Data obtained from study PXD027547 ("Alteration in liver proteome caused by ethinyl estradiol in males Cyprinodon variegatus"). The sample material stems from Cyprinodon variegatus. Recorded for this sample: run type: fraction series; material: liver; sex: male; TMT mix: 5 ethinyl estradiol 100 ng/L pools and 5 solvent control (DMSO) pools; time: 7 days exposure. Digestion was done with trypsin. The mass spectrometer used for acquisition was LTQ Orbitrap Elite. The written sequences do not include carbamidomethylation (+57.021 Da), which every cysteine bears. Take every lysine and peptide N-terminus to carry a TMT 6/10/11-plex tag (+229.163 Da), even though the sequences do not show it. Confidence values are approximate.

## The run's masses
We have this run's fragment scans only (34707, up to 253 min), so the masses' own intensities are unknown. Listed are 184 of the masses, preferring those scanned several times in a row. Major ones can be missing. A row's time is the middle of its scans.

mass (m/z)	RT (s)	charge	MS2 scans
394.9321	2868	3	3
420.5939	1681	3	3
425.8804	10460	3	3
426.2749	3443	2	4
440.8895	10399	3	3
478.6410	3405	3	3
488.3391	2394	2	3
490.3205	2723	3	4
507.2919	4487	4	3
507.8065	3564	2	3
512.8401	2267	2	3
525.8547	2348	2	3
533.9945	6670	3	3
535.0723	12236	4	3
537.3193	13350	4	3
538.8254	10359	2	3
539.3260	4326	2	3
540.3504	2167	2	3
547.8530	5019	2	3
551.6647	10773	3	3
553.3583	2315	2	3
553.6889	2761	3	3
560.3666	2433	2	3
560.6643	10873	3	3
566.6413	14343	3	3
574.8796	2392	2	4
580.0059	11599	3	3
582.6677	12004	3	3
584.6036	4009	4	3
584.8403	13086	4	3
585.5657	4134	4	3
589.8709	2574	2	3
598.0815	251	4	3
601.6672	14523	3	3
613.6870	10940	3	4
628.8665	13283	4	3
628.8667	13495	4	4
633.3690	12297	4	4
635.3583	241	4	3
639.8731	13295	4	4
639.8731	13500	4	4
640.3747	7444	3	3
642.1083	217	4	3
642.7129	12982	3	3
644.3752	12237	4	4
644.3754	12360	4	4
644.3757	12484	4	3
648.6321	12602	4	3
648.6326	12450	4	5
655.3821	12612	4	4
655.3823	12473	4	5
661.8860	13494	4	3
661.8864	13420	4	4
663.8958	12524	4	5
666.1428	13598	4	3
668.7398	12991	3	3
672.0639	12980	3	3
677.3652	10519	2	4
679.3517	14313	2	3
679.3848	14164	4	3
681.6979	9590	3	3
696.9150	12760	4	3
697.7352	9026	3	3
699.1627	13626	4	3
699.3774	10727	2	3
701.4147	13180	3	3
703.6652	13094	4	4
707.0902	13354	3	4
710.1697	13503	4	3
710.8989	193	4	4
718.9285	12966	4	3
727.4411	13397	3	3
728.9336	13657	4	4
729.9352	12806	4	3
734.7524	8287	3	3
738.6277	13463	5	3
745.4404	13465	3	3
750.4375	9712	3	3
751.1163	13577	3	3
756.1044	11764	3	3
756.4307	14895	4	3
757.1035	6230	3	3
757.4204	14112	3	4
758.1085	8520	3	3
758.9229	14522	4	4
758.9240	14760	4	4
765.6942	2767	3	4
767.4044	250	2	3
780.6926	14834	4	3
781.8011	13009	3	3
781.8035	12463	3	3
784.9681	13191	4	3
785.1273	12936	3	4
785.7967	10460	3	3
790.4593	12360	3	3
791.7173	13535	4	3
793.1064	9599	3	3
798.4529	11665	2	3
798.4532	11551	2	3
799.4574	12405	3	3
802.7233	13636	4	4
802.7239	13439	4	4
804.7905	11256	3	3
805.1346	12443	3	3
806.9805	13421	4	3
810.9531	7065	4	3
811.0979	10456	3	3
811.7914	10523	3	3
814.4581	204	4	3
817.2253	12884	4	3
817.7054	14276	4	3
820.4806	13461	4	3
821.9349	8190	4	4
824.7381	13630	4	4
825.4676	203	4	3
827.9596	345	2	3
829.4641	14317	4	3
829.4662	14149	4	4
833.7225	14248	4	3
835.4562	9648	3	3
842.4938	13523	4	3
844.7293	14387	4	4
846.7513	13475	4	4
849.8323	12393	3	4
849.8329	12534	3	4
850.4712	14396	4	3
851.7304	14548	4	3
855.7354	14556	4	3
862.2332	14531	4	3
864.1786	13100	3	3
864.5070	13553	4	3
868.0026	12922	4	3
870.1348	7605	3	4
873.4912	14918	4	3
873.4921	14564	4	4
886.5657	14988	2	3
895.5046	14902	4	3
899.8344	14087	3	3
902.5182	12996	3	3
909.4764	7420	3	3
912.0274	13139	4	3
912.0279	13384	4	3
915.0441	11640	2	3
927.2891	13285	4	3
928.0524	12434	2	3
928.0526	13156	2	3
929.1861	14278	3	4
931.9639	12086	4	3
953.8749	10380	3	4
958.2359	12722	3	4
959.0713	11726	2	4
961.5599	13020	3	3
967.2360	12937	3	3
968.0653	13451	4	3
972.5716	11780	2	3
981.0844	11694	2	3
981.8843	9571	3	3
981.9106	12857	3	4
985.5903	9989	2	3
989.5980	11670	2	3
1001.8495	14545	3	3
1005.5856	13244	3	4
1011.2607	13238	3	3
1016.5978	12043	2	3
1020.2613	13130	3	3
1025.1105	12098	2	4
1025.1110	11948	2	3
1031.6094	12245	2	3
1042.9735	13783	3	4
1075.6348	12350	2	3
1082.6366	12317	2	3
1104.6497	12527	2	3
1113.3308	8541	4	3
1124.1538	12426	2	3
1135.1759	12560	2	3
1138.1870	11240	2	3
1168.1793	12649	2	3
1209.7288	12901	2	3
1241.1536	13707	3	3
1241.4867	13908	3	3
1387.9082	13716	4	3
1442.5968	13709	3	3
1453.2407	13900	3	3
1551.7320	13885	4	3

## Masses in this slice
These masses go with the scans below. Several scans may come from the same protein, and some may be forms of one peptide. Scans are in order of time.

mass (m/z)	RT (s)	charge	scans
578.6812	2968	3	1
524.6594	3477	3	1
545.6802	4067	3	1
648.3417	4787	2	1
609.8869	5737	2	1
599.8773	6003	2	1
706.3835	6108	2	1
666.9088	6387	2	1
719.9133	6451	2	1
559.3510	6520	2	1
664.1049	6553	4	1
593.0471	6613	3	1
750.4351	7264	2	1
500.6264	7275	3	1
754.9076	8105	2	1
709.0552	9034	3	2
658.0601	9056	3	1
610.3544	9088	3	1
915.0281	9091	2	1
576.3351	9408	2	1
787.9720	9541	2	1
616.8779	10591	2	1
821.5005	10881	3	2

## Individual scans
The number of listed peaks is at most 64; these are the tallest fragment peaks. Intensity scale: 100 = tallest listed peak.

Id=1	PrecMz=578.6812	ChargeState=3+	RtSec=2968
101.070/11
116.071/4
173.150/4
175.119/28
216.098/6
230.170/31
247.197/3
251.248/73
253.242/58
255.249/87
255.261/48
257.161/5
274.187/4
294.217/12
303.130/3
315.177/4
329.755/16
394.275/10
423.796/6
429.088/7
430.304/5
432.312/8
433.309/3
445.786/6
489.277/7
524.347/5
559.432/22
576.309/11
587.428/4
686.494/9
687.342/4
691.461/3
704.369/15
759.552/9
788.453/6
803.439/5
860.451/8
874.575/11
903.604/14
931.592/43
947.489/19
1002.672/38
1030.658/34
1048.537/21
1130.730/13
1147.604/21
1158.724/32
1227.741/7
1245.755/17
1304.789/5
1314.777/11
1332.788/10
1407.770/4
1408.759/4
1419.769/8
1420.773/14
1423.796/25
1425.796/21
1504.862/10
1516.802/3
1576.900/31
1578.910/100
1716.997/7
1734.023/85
Top hit: KVTSGVQSSQVR
Confidence: 99%
From: FGGY carbohydrate kinase domain-containing protein (A0A3Q2GJF6)
Fragment assignments: 101.070 [imm(Q)], 175.119 [y1+], 230.170 [cleaved tag], 257.161 [y2-NH3+], 274.187 [y2+], 294.217 [b1++], 303.130 [QSS internal], 394.275 [b3++], 489.277 [y4+], 559.432 [a1+], 576.309 [y5+], 587.428 [b1+], 686.494 [b2+], 687.342 [y6-NH3+], 704.369 [y6+], 759.552 [a3+], 803.439 [y7+], 860.451 [y8+], 874.575 [b4+], 903.604 [a5+], 931.592 [b5+], 947.489 [y9+], 1002.672 [a6+], 1030.658 [b6+], 1048.537 [y10+], 1130.730 [a7+], 1147.604 [y11+], 1158.724 [b7+], 1227.741 [b8-H2O+], 1245.755 [b8+], 1304.789 [a9+], 1314.777 [b9-H2O+], 1332.788 [b9+], 1734.023 [precursor+]

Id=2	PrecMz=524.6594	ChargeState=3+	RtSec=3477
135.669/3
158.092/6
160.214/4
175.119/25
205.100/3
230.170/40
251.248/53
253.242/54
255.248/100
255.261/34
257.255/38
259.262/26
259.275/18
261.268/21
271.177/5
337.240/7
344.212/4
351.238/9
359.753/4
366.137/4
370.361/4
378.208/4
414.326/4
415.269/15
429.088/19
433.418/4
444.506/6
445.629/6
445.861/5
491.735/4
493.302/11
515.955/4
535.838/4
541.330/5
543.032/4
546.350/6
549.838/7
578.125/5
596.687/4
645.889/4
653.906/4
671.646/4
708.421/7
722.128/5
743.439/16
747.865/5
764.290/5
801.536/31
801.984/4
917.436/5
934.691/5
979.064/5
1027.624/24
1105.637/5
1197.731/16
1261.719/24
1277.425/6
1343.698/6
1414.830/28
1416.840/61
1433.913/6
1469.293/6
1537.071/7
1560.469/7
Top hit: NKQPTAVSIR
Confidence: 99%
From: Chromatin target of PRMT1a (A0A3Q2EEE3)
Fragment assignments: 158.092 [y1-NH3+], 175.119 [y1+], 230.170 [cleaved tag], 271.177 [y2-NH3+], 344.212 [b1+], 351.238 [b2++], 415.269 [b3++], 541.330 [b6-NH3++], 549.838 [b6++], 743.439 [y7+], 801.536 [a3+], 1027.624 [b5+], 1197.731 [b7+]

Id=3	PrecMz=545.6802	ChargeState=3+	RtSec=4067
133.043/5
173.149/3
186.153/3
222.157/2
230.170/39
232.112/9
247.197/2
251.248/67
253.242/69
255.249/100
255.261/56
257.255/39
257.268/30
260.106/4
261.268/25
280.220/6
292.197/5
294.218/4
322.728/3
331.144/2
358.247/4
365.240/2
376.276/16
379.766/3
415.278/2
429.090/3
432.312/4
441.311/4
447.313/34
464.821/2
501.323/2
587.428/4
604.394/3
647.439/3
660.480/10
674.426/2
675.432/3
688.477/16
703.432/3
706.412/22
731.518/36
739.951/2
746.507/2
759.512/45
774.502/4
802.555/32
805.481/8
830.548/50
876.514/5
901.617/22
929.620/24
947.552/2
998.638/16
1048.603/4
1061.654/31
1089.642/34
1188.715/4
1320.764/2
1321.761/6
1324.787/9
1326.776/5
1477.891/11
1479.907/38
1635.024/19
Top hit: KTAAVCVAK
Confidence: 99%
From: AP complex subunit beta (A0A3Q2E595)
Fragment assignments: 133.043 [imm(C(cam))], 230.170 [cleaved tag], 294.218 [b1++], 331.144 [AVC internal], 376.276 [y1+], 447.313 [y2+], 587.428 [b1+], 660.480 [a2+], 688.477 [b2+], 706.412 [y4+], 731.518 [a3+], 759.512 [b3+], 802.555 [a4+], 805.481 [y5+], 830.548 [b4+], 876.514 [y6+], 929.620 [b5+], 947.552 [y7+], 1048.603 [y8+], 1061.654 [a6+], 1089.642 [b6+], 1188.715 [b7+], 1635.024 [precursor+]

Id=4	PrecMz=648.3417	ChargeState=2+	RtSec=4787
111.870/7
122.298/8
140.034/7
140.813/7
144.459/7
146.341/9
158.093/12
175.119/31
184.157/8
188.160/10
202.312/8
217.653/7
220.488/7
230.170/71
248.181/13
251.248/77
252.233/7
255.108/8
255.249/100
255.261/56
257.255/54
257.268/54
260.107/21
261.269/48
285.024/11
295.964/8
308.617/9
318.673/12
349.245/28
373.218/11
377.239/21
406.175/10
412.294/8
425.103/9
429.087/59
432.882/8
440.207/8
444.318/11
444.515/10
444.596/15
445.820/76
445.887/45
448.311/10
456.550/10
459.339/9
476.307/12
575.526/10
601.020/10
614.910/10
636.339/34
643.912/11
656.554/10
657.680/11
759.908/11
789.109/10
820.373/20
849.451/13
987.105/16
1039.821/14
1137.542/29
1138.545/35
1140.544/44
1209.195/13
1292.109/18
Top hit: FVCVGGSANR
Confidence: 70%
Alternatives: another sequence or form [30%]
From: Uridine phosphorylase (A0A3Q2CCW9), if the peptide is right
Fragment assignments: 158.093 [y1-NH3+], 175.119 [y1+], 230.170 [cleaved tag], 349.245 [a1+], 377.239 [b1+], 448.311 [a2+], 476.307 [b2+], 636.339 [b3+], 820.373 [y8+], 849.451 [b6+]

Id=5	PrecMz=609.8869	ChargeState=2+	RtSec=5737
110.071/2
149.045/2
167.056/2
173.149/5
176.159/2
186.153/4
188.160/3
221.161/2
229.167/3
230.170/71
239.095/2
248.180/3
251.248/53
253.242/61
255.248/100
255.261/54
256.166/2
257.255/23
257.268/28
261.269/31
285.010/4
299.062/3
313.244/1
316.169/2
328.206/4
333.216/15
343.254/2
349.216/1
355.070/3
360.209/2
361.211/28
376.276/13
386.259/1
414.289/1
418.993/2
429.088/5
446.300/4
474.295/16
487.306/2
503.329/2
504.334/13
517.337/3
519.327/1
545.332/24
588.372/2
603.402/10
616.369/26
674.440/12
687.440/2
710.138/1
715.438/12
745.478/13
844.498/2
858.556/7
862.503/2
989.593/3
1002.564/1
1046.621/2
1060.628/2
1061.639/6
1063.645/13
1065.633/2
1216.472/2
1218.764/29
Top hit: MLAAVQK
Confidence: 99%
From: catechol O-methyltransferase (A0A3Q2G899)
Fragment assignments: 230.170 [cleaved tag], 256.166 [LAA internal], 333.216 [a1+], 361.211 [b1+], 376.276 [y1+], 446.300 [a2+], 474.295 [b2+], 487.306 [y2-NH3+], 504.334 [y2+], 517.337 [a3+], 545.332 [b3+], 588.372 [a4+], 603.402 [y3+], 616.369 [b4+], 674.440 [y4+], 687.440 [a5+], 715.438 [b5+], 745.478 [y5+], 858.556 [y6+], 1218.764 [precursor+]

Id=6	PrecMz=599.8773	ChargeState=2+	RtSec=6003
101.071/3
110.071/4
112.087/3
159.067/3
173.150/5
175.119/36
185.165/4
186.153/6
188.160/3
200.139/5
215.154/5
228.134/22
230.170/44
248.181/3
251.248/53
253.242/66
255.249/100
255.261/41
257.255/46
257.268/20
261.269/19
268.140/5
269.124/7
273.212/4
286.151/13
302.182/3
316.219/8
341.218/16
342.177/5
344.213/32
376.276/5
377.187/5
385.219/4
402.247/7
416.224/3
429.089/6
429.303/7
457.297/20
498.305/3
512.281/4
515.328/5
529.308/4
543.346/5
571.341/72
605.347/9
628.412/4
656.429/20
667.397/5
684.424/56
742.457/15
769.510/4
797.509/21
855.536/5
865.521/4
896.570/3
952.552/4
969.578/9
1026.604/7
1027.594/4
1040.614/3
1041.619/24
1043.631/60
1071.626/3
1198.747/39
Top hit: NINLIVQR
Confidence: 99%
From: AP complex subunit beta (A0A3Q2E595)
Fragment assignments: 101.071 [imm(Q)], 112.087 [imm(R-NH3)], 175.119 [y1+], 230.170 [cleaved tag], 286.151 [y2-NH3+], 316.219 [a1+], 341.218 [INL internal], 344.213 [b1+], 385.219 [y3-NH3+], 402.247 [y3+], 429.303 [a2+], 457.297 [b2+], 498.305 [y4-NH3+], 515.328 [y4+], 543.346 [a3+], 571.341 [b3+], 628.412 [y5+], 656.429 [a4+], 667.397 [b4-NH3+], 684.424 [b4+], 742.457 [y6+], 769.510 [a5+], 797.509 [b5+], 855.536 [y7+], 896.570 [b6+], 1198.747 [precursor+]

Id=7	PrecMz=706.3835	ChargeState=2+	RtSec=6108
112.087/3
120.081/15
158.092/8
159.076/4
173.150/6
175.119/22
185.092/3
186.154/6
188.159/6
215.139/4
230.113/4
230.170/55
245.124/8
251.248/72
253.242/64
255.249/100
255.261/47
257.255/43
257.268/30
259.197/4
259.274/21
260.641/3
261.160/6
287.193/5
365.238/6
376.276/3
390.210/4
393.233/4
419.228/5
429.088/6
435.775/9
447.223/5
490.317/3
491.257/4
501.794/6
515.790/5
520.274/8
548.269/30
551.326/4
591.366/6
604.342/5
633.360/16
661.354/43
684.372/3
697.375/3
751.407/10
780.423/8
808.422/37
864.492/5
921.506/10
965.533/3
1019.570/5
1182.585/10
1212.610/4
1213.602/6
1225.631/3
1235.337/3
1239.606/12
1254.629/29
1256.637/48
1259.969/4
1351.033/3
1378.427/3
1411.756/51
Top hit: GCTLFITGASR
Confidence: 99%
From: Hydroxysteroid dehydrogenase-like protein 2 (A0A3Q2CZ52)
Fragment assignments: 112.087 [imm(R-NH3)], 120.081 [imm(F)], 158.092 [y1-NH3+], 175.119 [y1+], 230.113 [TGA internal], 230.170 [cleaved tag], 245.124 [y2-NH3+], 259.197 [a1+], 287.193 [b1+], 390.210 [y4+], 419.228 [a2+], 447.223 [b2+], 491.257 [y5+], 520.274 [a3+], 548.269 [b3+], 604.342 [y6+], 633.360 [a4+], 661.354 [b4+], 697.375 [precursor-H2O++], 751.407 [y7+], 780.423 [a5+], 808.422 [b5+], 864.492 [y8+], 921.506 [b6+], 965.533 [y9+], 1411.756 [precursor+]

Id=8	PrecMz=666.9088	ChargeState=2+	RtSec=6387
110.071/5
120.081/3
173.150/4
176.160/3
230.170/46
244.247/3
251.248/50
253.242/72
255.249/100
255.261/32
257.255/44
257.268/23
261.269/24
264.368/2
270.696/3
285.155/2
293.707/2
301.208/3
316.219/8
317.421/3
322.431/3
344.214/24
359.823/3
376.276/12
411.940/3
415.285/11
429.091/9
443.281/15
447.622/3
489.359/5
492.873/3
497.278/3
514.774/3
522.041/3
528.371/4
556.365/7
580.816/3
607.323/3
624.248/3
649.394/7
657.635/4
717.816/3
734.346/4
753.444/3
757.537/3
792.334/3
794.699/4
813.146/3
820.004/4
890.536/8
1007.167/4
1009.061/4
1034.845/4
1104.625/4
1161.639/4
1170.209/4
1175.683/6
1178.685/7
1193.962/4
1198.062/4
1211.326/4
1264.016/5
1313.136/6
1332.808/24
Top hit: NVLQCLK
Confidence: 90%
From: Golgi apparatus protein 1 (A0A3Q2GP22)
Fragment assignments: 230.170 [cleaved tag], 316.219 [a1+], 344.214 [b1+], 376.276 [y1+], 415.285 [a2+], 443.281 [b2+], 489.359 [y2+], 528.371 [a3+], 556.365 [b3+], 649.394 [y3+], 890.536 [y5+], 1332.808 [precursor+]

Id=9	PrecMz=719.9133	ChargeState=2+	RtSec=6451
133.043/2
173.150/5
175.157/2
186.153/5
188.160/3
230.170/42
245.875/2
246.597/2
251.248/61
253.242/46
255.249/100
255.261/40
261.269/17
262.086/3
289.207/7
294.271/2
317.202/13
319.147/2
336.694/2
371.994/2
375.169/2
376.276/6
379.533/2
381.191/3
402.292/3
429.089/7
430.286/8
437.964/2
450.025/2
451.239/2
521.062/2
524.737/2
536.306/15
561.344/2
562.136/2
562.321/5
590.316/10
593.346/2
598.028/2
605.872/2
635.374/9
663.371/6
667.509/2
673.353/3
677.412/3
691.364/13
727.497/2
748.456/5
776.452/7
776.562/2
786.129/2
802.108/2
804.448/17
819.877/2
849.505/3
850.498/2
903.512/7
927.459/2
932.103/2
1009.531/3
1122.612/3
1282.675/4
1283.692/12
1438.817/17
Top hit: SLCTLVCK
Confidence: 99%
From: FGGY carbohydrate kinase domain-containing protein (A0A3Q2GJF6)
Fragment assignments: 133.043 [imm(C(cam))], 230.170 [cleaved tag], 289.207 [a1+], 317.202 [b1+], 375.169 [LCT internal], 376.276 [y1+], 402.292 [a2+], 430.286 [b2+], 536.306 [y2+], 562.321 [a3+], 590.316 [b3+], 635.374 [y3+], 663.371 [a4+], 673.353 [b4-H2O+], 691.364 [b4+], 748.456 [y4+], 776.452 [a5+], 804.448 [b5+], 849.505 [y5+], 903.512 [b6+], 1009.531 [y6+], 1122.612 [y7+], 1438.817 [precursor+]

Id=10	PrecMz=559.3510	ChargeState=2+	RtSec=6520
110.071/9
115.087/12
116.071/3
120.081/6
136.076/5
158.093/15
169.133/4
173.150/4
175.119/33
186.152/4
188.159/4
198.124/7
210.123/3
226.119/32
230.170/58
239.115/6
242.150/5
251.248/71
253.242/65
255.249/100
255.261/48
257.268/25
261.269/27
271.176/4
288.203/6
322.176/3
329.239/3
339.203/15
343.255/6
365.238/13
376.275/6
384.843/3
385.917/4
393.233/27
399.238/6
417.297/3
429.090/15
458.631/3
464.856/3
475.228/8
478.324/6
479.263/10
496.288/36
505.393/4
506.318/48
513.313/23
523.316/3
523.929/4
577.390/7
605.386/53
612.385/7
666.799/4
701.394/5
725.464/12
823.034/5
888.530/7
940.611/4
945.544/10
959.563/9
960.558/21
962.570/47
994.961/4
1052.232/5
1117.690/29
Top hit: YLVPQLR
Confidence: 95%
From: Lon protease homolog, mitochondrial (LONP1, A0A3Q2DVP3)
Fragment assignments: 136.076 [imm(Y)], 158.093 [y1-NH3+], 175.119 [y1+], 230.170 [cleaved tag], 271.176 [y2-NH3+], 288.203 [y2+], 339.203 [PQL internal], 365.238 [a1+], 393.233 [b1+], 399.238 [y3-NH3+], 478.324 [a2+], 496.288 [y4-NH3+], 506.318 [b2+], 513.313 [y4+], 577.390 [a3+], 605.386 [b3+], 612.385 [y5+], 725.464 [y6+], 1117.690 [precursor+]

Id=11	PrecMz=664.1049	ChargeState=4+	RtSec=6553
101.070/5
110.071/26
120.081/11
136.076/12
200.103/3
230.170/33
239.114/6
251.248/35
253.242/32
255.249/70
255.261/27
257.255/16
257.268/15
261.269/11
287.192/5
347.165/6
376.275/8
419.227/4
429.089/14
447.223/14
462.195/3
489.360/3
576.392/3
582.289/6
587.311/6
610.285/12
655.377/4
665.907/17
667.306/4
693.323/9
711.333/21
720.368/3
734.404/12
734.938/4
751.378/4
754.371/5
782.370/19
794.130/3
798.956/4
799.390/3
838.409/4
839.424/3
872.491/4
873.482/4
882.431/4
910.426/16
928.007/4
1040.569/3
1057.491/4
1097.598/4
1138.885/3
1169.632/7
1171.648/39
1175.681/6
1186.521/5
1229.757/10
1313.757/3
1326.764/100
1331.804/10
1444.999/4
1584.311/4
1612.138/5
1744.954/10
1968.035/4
Top hit: GCYTAQFEHTILLRPTCK
Confidence: 99%
From: Methionine aminopeptidase 2 (METAP2, A0A3Q2FXX8)
Fragment assignments: 101.070 [imm(Q)], 110.071 [imm(H)], 120.081 [imm(F)], 136.076 [imm(Y)], 230.170 [cleaved tag], 287.192 [b1+], 376.275 [y1+], 419.227 [a2+], 447.223 [b2+], 582.289 [a3+], 610.285 [b3+], 665.907 [y9++], 693.323 [b4-H2O+], 711.333 [b4+], 734.404 [y4+], 754.371 [a5+], 782.370 [b5+], 798.956 [y11++], 872.491 [y12++], 873.482 [y5-NH3+], 882.431 [a6+], 910.426 [b6+], 928.007 [y13-NH3++], 1057.491 [b7+], 1229.757 [y8+]

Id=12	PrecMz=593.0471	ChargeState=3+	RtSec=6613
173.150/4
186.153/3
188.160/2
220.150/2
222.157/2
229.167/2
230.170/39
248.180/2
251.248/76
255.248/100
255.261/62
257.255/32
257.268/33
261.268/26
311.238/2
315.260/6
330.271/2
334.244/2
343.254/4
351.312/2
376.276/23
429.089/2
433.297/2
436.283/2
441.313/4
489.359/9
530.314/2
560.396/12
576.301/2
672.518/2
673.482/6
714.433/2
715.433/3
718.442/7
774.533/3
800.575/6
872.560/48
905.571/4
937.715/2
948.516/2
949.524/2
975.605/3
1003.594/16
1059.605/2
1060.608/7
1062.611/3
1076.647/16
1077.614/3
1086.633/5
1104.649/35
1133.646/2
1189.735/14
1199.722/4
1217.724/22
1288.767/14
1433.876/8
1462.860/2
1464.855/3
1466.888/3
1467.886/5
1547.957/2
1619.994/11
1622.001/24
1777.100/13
Top hit: IKGDMTLAIK
Confidence: 99%
From: Hydroxysteroid dehydrogenase-like protein 2 (A0A3Q2CZ52)
Fragment assignments: 230.170 [cleaved tag], 315.260 [a1+], 343.254 [b1+], 376.276 [y1+], 489.359 [y2+], 530.314 [KGD internal], 560.396 [y3+], 672.518 [a2+], 673.482 [y4+], 774.533 [y5+], 872.560 [b4+], 905.571 [y6+], 975.605 [a5+], 1003.594 [b5+], 1059.605 [y8-H2O+], 1076.647 [a6+], 1077.614 [y8+], 1086.633 [b6-H2O+], 1104.649 [b6+], 1189.735 [a7+], 1199.722 [b7-H2O+], 1217.724 [b7+], 1288.767 [b8+]

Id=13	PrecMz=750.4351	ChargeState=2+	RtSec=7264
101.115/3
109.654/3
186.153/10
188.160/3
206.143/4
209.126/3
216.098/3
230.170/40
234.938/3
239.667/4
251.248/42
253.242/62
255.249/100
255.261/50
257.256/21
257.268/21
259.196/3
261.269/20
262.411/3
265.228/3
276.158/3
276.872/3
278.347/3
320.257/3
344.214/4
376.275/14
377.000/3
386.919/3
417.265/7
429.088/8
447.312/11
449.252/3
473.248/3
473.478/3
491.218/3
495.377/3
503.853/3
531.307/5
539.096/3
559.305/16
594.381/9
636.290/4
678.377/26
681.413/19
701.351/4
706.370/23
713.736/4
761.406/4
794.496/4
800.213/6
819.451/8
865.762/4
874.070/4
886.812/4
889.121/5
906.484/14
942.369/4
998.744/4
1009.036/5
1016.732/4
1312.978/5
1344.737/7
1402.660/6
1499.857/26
Top hit: GGTNFISFAK
Confidence: 99%
From: Deoxyribonuclease-2-alpha (A0A3Q2EH83)
Fragment assignments: 230.170 [cleaved tag], 259.196 [a1+], 344.214 [b2+], 376.275 [y1+], 417.265 [a3+], 447.312 [y2+], 531.307 [a4+], 559.305 [b4+], 594.381 [y3+], 678.377 [a5+], 681.413 [y4+], 706.370 [b5+], 794.496 [y5+], 819.451 [b6+], 906.484 [b7+], 1499.857 [precursor+]

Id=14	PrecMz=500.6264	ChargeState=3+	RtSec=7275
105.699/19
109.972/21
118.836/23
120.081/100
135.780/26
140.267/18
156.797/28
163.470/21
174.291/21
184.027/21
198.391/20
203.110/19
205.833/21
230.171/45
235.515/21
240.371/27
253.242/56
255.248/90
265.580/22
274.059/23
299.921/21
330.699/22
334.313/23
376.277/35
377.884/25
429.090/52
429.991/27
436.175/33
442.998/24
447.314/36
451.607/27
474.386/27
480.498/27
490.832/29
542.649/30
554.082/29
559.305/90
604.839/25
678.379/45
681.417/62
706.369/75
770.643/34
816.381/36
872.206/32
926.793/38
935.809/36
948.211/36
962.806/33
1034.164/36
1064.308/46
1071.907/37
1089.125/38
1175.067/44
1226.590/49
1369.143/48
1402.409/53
Same neutral mass as scan 13, at another charge and at about the same time. The peaks in common include scan 13's b4+, b5+, y1+, y2+ and y4+.
Top hit: GGTNFISFAK
Confidence: 99%
From: Deoxyribonuclease-2-alpha (A0A3Q2EH83)
Fragment assignments: 120.081 [imm(F)], 230.171 [cleaved tag], 376.277 [y1+], 447.314 [y2+], 559.305 [b4+], 678.379 [a5+], 681.417 [y4+], 706.369 [b5+]

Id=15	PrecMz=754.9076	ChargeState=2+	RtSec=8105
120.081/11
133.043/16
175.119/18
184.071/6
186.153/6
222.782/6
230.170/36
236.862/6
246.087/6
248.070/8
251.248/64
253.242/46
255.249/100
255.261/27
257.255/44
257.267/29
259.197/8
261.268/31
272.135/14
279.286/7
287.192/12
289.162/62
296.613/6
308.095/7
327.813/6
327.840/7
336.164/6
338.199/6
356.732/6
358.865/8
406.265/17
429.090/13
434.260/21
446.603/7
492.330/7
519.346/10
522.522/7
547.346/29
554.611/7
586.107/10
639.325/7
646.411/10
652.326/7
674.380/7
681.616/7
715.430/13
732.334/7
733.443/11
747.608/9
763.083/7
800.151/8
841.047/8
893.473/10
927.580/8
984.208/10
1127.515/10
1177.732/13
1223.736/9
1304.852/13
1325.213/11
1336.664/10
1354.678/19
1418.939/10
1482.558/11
Top hit: GFLVSCLVDNR
Confidence: 99%
From: Golgi apparatus protein 1 (A0A3Q2GP22)
Fragment assignments: 120.081 [imm(F)], 133.043 [imm(C(cam))], 175.119 [y1+], 230.170 [cleaved tag], 259.197 [a1+], 272.135 [y2-NH3+], 287.192 [b1+], 289.162 [y2+], 406.265 [a2+], 434.260 [b2+], 519.346 [a3+], 547.346 [b3+], 646.411 [b4+], 715.430 [b5-H2O+], 733.443 [b5+], 893.473 [b6+]

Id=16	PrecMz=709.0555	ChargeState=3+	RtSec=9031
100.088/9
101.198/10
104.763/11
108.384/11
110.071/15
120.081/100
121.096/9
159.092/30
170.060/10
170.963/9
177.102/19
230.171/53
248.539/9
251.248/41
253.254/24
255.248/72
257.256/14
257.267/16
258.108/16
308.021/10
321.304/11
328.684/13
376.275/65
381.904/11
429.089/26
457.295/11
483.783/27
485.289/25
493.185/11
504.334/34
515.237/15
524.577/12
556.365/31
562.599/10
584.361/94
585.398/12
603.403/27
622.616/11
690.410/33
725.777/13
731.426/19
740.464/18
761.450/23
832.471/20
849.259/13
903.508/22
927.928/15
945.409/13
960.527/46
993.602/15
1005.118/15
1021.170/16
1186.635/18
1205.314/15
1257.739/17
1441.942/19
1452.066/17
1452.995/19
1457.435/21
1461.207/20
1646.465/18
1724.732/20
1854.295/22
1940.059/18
Top hit: no reliable match

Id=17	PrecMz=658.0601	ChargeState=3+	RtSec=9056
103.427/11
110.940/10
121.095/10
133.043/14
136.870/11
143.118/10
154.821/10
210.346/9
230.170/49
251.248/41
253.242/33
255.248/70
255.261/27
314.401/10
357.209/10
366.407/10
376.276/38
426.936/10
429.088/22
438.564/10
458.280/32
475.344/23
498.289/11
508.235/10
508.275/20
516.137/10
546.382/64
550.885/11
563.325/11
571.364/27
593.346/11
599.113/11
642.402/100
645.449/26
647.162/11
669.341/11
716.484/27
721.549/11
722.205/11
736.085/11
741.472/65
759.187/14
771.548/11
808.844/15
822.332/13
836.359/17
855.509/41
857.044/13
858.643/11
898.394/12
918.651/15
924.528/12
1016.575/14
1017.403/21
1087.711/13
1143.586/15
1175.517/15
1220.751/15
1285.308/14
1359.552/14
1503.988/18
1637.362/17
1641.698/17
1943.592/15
Top hit: LDLAVNCAGIAVAVK
Confidence: 99%
From: 3-hydroxyacyl-CoA dehydrogenase type-2 (A0A3Q2DZR4)
Fragment assignments: 133.043 [imm(C(cam))], 230.170 [cleaved tag], 376.276 [y1+], 458.280 [b2+], 475.344 [y2+], 546.382 [y3+], 571.364 [b3+], 642.402 [b4+], 645.449 [y4+], 716.484 [y5+], 741.472 [b5+], 855.509 [b6+], 1143.586 [b9+]

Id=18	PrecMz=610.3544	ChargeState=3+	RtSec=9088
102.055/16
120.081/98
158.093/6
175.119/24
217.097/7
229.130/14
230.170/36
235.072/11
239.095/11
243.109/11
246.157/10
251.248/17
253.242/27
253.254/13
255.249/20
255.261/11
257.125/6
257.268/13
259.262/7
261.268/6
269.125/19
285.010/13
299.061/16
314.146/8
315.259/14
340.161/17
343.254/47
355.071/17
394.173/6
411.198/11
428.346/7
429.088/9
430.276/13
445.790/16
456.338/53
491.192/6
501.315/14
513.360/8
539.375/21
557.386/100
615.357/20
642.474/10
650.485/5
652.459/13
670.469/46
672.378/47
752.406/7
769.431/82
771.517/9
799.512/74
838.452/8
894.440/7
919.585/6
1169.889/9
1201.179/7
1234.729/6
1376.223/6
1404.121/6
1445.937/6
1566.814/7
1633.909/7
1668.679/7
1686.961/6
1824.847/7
Top hit: LITLEFNPGNAAIAR
Confidence: 99%
From: catechol O-methyltransferase (A0A3Q2G899)
Fragment assignments: 102.055 [imm(E)], 120.081 [imm(F)], 158.093 [y1-NH3+], 175.119 [y1+], 229.130 [y2-NH3+], 230.170 [cleaved tag], 243.109 [GNA internal], 246.157 [y2+], 257.125 [NAA internal], 269.125 [NPG internal], 314.146 [GNAA internal], 315.259 [a1+], 340.161 [PGNA internal], 343.254 [b1+], 411.198 [PGNAA internal], 428.346 [a2+], 430.276 [y4+], 456.338 [b2+], 501.315 [y5+], 539.375 [b3-H2O+], 557.386 [b3+], 615.357 [y6+], 642.474 [a4+], 652.459 [b4-H2O+], 670.469 [b4+], 672.378 [y7+], 752.406 [y8-NH3+], 769.431 [y8+], 771.517 [a5+], 799.512 [b5+]

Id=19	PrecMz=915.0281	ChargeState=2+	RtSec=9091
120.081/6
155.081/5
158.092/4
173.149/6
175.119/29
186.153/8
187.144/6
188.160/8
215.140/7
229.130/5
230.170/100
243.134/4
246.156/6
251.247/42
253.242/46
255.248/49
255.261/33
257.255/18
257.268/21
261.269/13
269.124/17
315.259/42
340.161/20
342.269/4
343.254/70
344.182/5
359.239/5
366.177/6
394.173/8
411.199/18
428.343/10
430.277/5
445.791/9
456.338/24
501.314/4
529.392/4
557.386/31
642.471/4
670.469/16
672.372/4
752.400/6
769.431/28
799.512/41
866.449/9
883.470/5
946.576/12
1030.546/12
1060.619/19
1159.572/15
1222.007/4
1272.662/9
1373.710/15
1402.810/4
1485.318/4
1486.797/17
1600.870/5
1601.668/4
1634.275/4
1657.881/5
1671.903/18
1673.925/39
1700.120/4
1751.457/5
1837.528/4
Same neutral mass as scan 18, in a different charge state and at about the same time. The peaks in common include that scan's b4+, b5+, y1+, y2+, y4+, y5+, y7+ and y8+.
Top hit: LITLEFNPGNAAIAR
Confidence: 99%
From: catechol O-methyltransferase (A0A3Q2G899)
Fragment assignments: 120.081 [imm(F)], 155.081 [PG internal], 158.092 [y1-NH3+], 175.119 [y1+], 187.144 [IT-CO internal], 215.140 [IT internal], 229.130 [y2-NH3+], 230.170 [cleaved tag], 243.134 [LE internal], 246.156 [y2+], 269.124 [NPG internal], 315.259 [a1+], 340.161 [PGNA internal], 343.254 [b1+], 344.182 [TLE internal], 359.239 [y3+], 411.199 [PGNAA internal], 428.343 [a2+], 430.277 [y4+], 456.338 [b2+], 501.314 [y5+], 529.392 [a3+], 557.386 [b3+], 642.471 [a4+], 670.469 [b4+], 672.372 [y7+], 752.400 [y8-NH3+], 769.431 [y8+], 799.512 [b5+], 866.449 [y9-NH3+], 883.470 [y9+], 946.576 [b6+], 1030.546 [y10+], 1060.619 [b7+], 1159.572 [y11+], 1272.662 [y12+], 1373.710 [y13+], 1486.797 [y14+]

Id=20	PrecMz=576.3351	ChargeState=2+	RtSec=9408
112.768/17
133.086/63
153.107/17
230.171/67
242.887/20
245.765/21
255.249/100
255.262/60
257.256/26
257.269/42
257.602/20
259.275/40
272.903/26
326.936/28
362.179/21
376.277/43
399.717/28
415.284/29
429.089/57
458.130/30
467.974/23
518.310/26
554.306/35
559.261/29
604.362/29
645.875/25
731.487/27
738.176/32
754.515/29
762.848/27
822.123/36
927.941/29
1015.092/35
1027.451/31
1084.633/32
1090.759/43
Top hit: unidentified

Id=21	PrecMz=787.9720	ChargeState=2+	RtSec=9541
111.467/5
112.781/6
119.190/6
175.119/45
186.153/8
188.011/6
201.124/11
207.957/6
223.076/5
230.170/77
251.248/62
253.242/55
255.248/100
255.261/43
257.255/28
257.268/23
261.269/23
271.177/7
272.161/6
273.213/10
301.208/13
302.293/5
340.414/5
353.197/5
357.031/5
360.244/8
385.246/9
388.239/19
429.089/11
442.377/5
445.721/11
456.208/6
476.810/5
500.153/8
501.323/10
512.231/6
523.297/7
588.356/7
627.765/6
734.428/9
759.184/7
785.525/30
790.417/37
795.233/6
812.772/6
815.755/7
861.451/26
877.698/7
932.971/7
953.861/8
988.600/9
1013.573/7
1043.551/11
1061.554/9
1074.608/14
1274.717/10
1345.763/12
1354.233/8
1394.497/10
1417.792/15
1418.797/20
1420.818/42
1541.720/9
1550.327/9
Top hit: ASISSDALSLLIR
Confidence: 99%
From: Lon protease homolog, mitochondrial (LONP1, A0A3Q2DVP3)
Fragment assignments: 175.119 [y1+], 230.170 [cleaved tag], 271.177 [y2-NH3+], 272.161 [ALS internal], 273.213 [a1+], 301.208 [b1+], 360.244 [a2+], 385.246 [ALSL internal], 388.239 [b2+], 501.323 [b3+], 588.356 [b4+], 785.525 [y7+], 790.417 [b6+], 861.451 [b7+], 1043.551 [b9-H2O+], 1074.608 [y10+]

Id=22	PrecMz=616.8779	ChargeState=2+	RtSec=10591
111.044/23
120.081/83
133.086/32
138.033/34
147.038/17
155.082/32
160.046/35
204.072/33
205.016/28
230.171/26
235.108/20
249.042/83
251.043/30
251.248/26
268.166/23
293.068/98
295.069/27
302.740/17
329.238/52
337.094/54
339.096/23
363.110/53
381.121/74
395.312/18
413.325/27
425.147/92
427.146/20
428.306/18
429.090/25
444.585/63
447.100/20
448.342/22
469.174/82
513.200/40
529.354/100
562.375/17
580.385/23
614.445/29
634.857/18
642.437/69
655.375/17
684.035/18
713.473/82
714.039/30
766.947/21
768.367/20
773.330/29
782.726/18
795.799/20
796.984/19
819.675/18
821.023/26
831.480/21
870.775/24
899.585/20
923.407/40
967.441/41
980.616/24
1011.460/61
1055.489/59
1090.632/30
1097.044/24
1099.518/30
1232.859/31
Top hit: VVTIAPGLFS
Confidence: 99%
From: 3-hydroxyacyl-CoA dehydrogenase type-2 (A0A3Q2DZR4)
Fragment assignments: 120.081 [imm(F)], 230.171 [cleaved tag], 235.108 [y2-H2O+], 329.238 [b1+], 428.306 [b2+], 529.354 [b3+], 614.445 [a4+], 642.437 [b4+], 713.473 [b5+]

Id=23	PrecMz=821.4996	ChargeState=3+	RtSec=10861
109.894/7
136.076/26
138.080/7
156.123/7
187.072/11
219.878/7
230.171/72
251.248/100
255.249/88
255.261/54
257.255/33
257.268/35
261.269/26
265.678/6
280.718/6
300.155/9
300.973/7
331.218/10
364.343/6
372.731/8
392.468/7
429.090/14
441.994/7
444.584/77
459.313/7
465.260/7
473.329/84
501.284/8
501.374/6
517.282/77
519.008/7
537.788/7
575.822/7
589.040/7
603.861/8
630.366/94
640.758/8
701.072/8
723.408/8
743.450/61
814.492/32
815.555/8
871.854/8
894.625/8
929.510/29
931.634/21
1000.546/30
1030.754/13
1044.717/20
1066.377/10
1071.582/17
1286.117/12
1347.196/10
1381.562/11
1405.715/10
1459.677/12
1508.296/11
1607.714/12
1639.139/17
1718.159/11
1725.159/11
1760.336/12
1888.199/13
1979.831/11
Top hit: TADIIADAAYAILTKPK
Confidence: 99%
From: Hydroxysteroid dehydrogenase-like protein 2 (A0A3Q2CZ52)
Fragment assignments: 136.076 [imm(Y)], 230.171 [cleaved tag], 300.155 [ADI internal], 331.218 [b1+], 473.329 [y2+], 517.282 [b3+], 630.366 [b4+], 743.450 [b5+], 814.492 [b6+], 929.510 [b7+], 931.634 [y4+], 1000.546 [b8+], 1044.717 [y5+], 1071.582 [b9+]

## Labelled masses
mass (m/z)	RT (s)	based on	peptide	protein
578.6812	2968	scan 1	KVTSGVQSSQVR	FGGY carbohydrate kinase domain-containing protein (A0A3Q2GJF6)
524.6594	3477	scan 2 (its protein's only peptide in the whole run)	NKQPTAVSIR	Chromatin target of PRMT1a (A0A3Q2EEE3) (rests on one peptide)
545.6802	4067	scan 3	KTAAVCVAK	AP complex subunit beta (A0A3Q2E595)
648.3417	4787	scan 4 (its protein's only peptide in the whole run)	FVCVGGSANR (uncertain)	Uridine phosphorylase (A0A3Q2CCW9), if the peptide is right (rests on one peptide)
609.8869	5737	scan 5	MLAAVQK	catechol O-methyltransferase (A0A3Q2G899)
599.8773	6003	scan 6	NINLIVQR	AP complex subunit beta (A0A3Q2E595)
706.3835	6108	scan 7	GCTLFITGASR	Hydroxysteroid dehydrogenase-like protein 2 (A0A3Q2CZ52)
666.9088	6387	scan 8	NVLQCLK	Golgi apparatus protein 1 (A0A3Q2GP22)
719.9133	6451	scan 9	SLCTLVCK	FGGY carbohydrate kinase domain-containing protein (A0A3Q2GJF6)
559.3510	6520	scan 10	YLVPQLR	LONP1
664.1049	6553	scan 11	GCYTAQFEHTILLRPTCK	METAP2
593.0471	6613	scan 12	IKGDMTLAIK	Hydroxysteroid dehydrogenase-like protein 2 (A0A3Q2CZ52)
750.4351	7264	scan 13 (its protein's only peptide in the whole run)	GGTNFISFAK	Deoxyribonuclease-2-alpha (A0A3Q2EH83) (rests on one peptide)
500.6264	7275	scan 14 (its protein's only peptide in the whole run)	GGTNFISFAK	Deoxyribonuclease-2-alpha (A0A3Q2EH83) (rests on one peptide)
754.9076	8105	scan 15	GFLVSCLVDNR	Golgi apparatus protein 1 (A0A3Q2GP22)
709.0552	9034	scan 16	unknown	-
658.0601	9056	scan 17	LDLAVNCAGIAVAVK	3-hydroxyacyl-CoA dehydrogenase type-2 (A0A3Q2DZR4)
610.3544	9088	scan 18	LITLEFNPGNAAIAR	catechol O-methyltransferase (A0A3Q2G899)
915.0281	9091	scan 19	LITLEFNPGNAAIAR	catechol O-methyltransferase (A0A3Q2G899)
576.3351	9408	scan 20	unknown	-
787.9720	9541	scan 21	ASISSDALSLLIR	LONP1
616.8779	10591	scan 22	VVTIAPGLFS	3-hydroxyacyl-CoA dehydrogenase type-2 (A0A3Q2DZR4)
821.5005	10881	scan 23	TADIIADAAYAILTKPK	Hydroxysteroid dehydrogenase-like protein 2 (A0A3Q2CZ52)

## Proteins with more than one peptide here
- Scans 1 and 9: 2 peptides of FGGY carbohydrate kinase domain-containing protein (A0A3Q2GJF6). These scans cover residues 62-73 and 180-187 of its 550 residues.
- Scans 3 and 6: 2 peptides of AP complex subunit beta (A0A3Q2E595). These scans cover residues 139-147 and 305-312 of its 985 residues.
- Scans 5, 18 and 19: 2 peptides of catechol O-methyltransferase (A0A3Q2G899). These scans cover residues 59-65 and 136-150 of its 264 residues.
- Scans 7, 12 and 23: 3 peptides of Hydroxysteroid dehydrogenase-like protein 2 (A0A3Q2CZ52). These scans cover residues 10-20, 220-236 and 395-404 of its 417 residues.
- Scans 8 and 15: 2 peptides of Golgi apparatus protein 1 (A0A3Q2GP22). These scans cover residues 168-178 and 840-846 of its 1120 residues.
- Scans 10 and 21: 2 peptides of Lon protease homolog, mitochondrial (LONP1, A0A3Q2DVP3). These scans cover residues 618-624 and 634-646 of its 894 residues.
- Scans 17 and 22: 2 peptides of 3-hydroxyacyl-CoA dehydrogenase type-2 (A0A3Q2DZR4). These scans cover residues 84-98 and 192-201 of its 260 residues.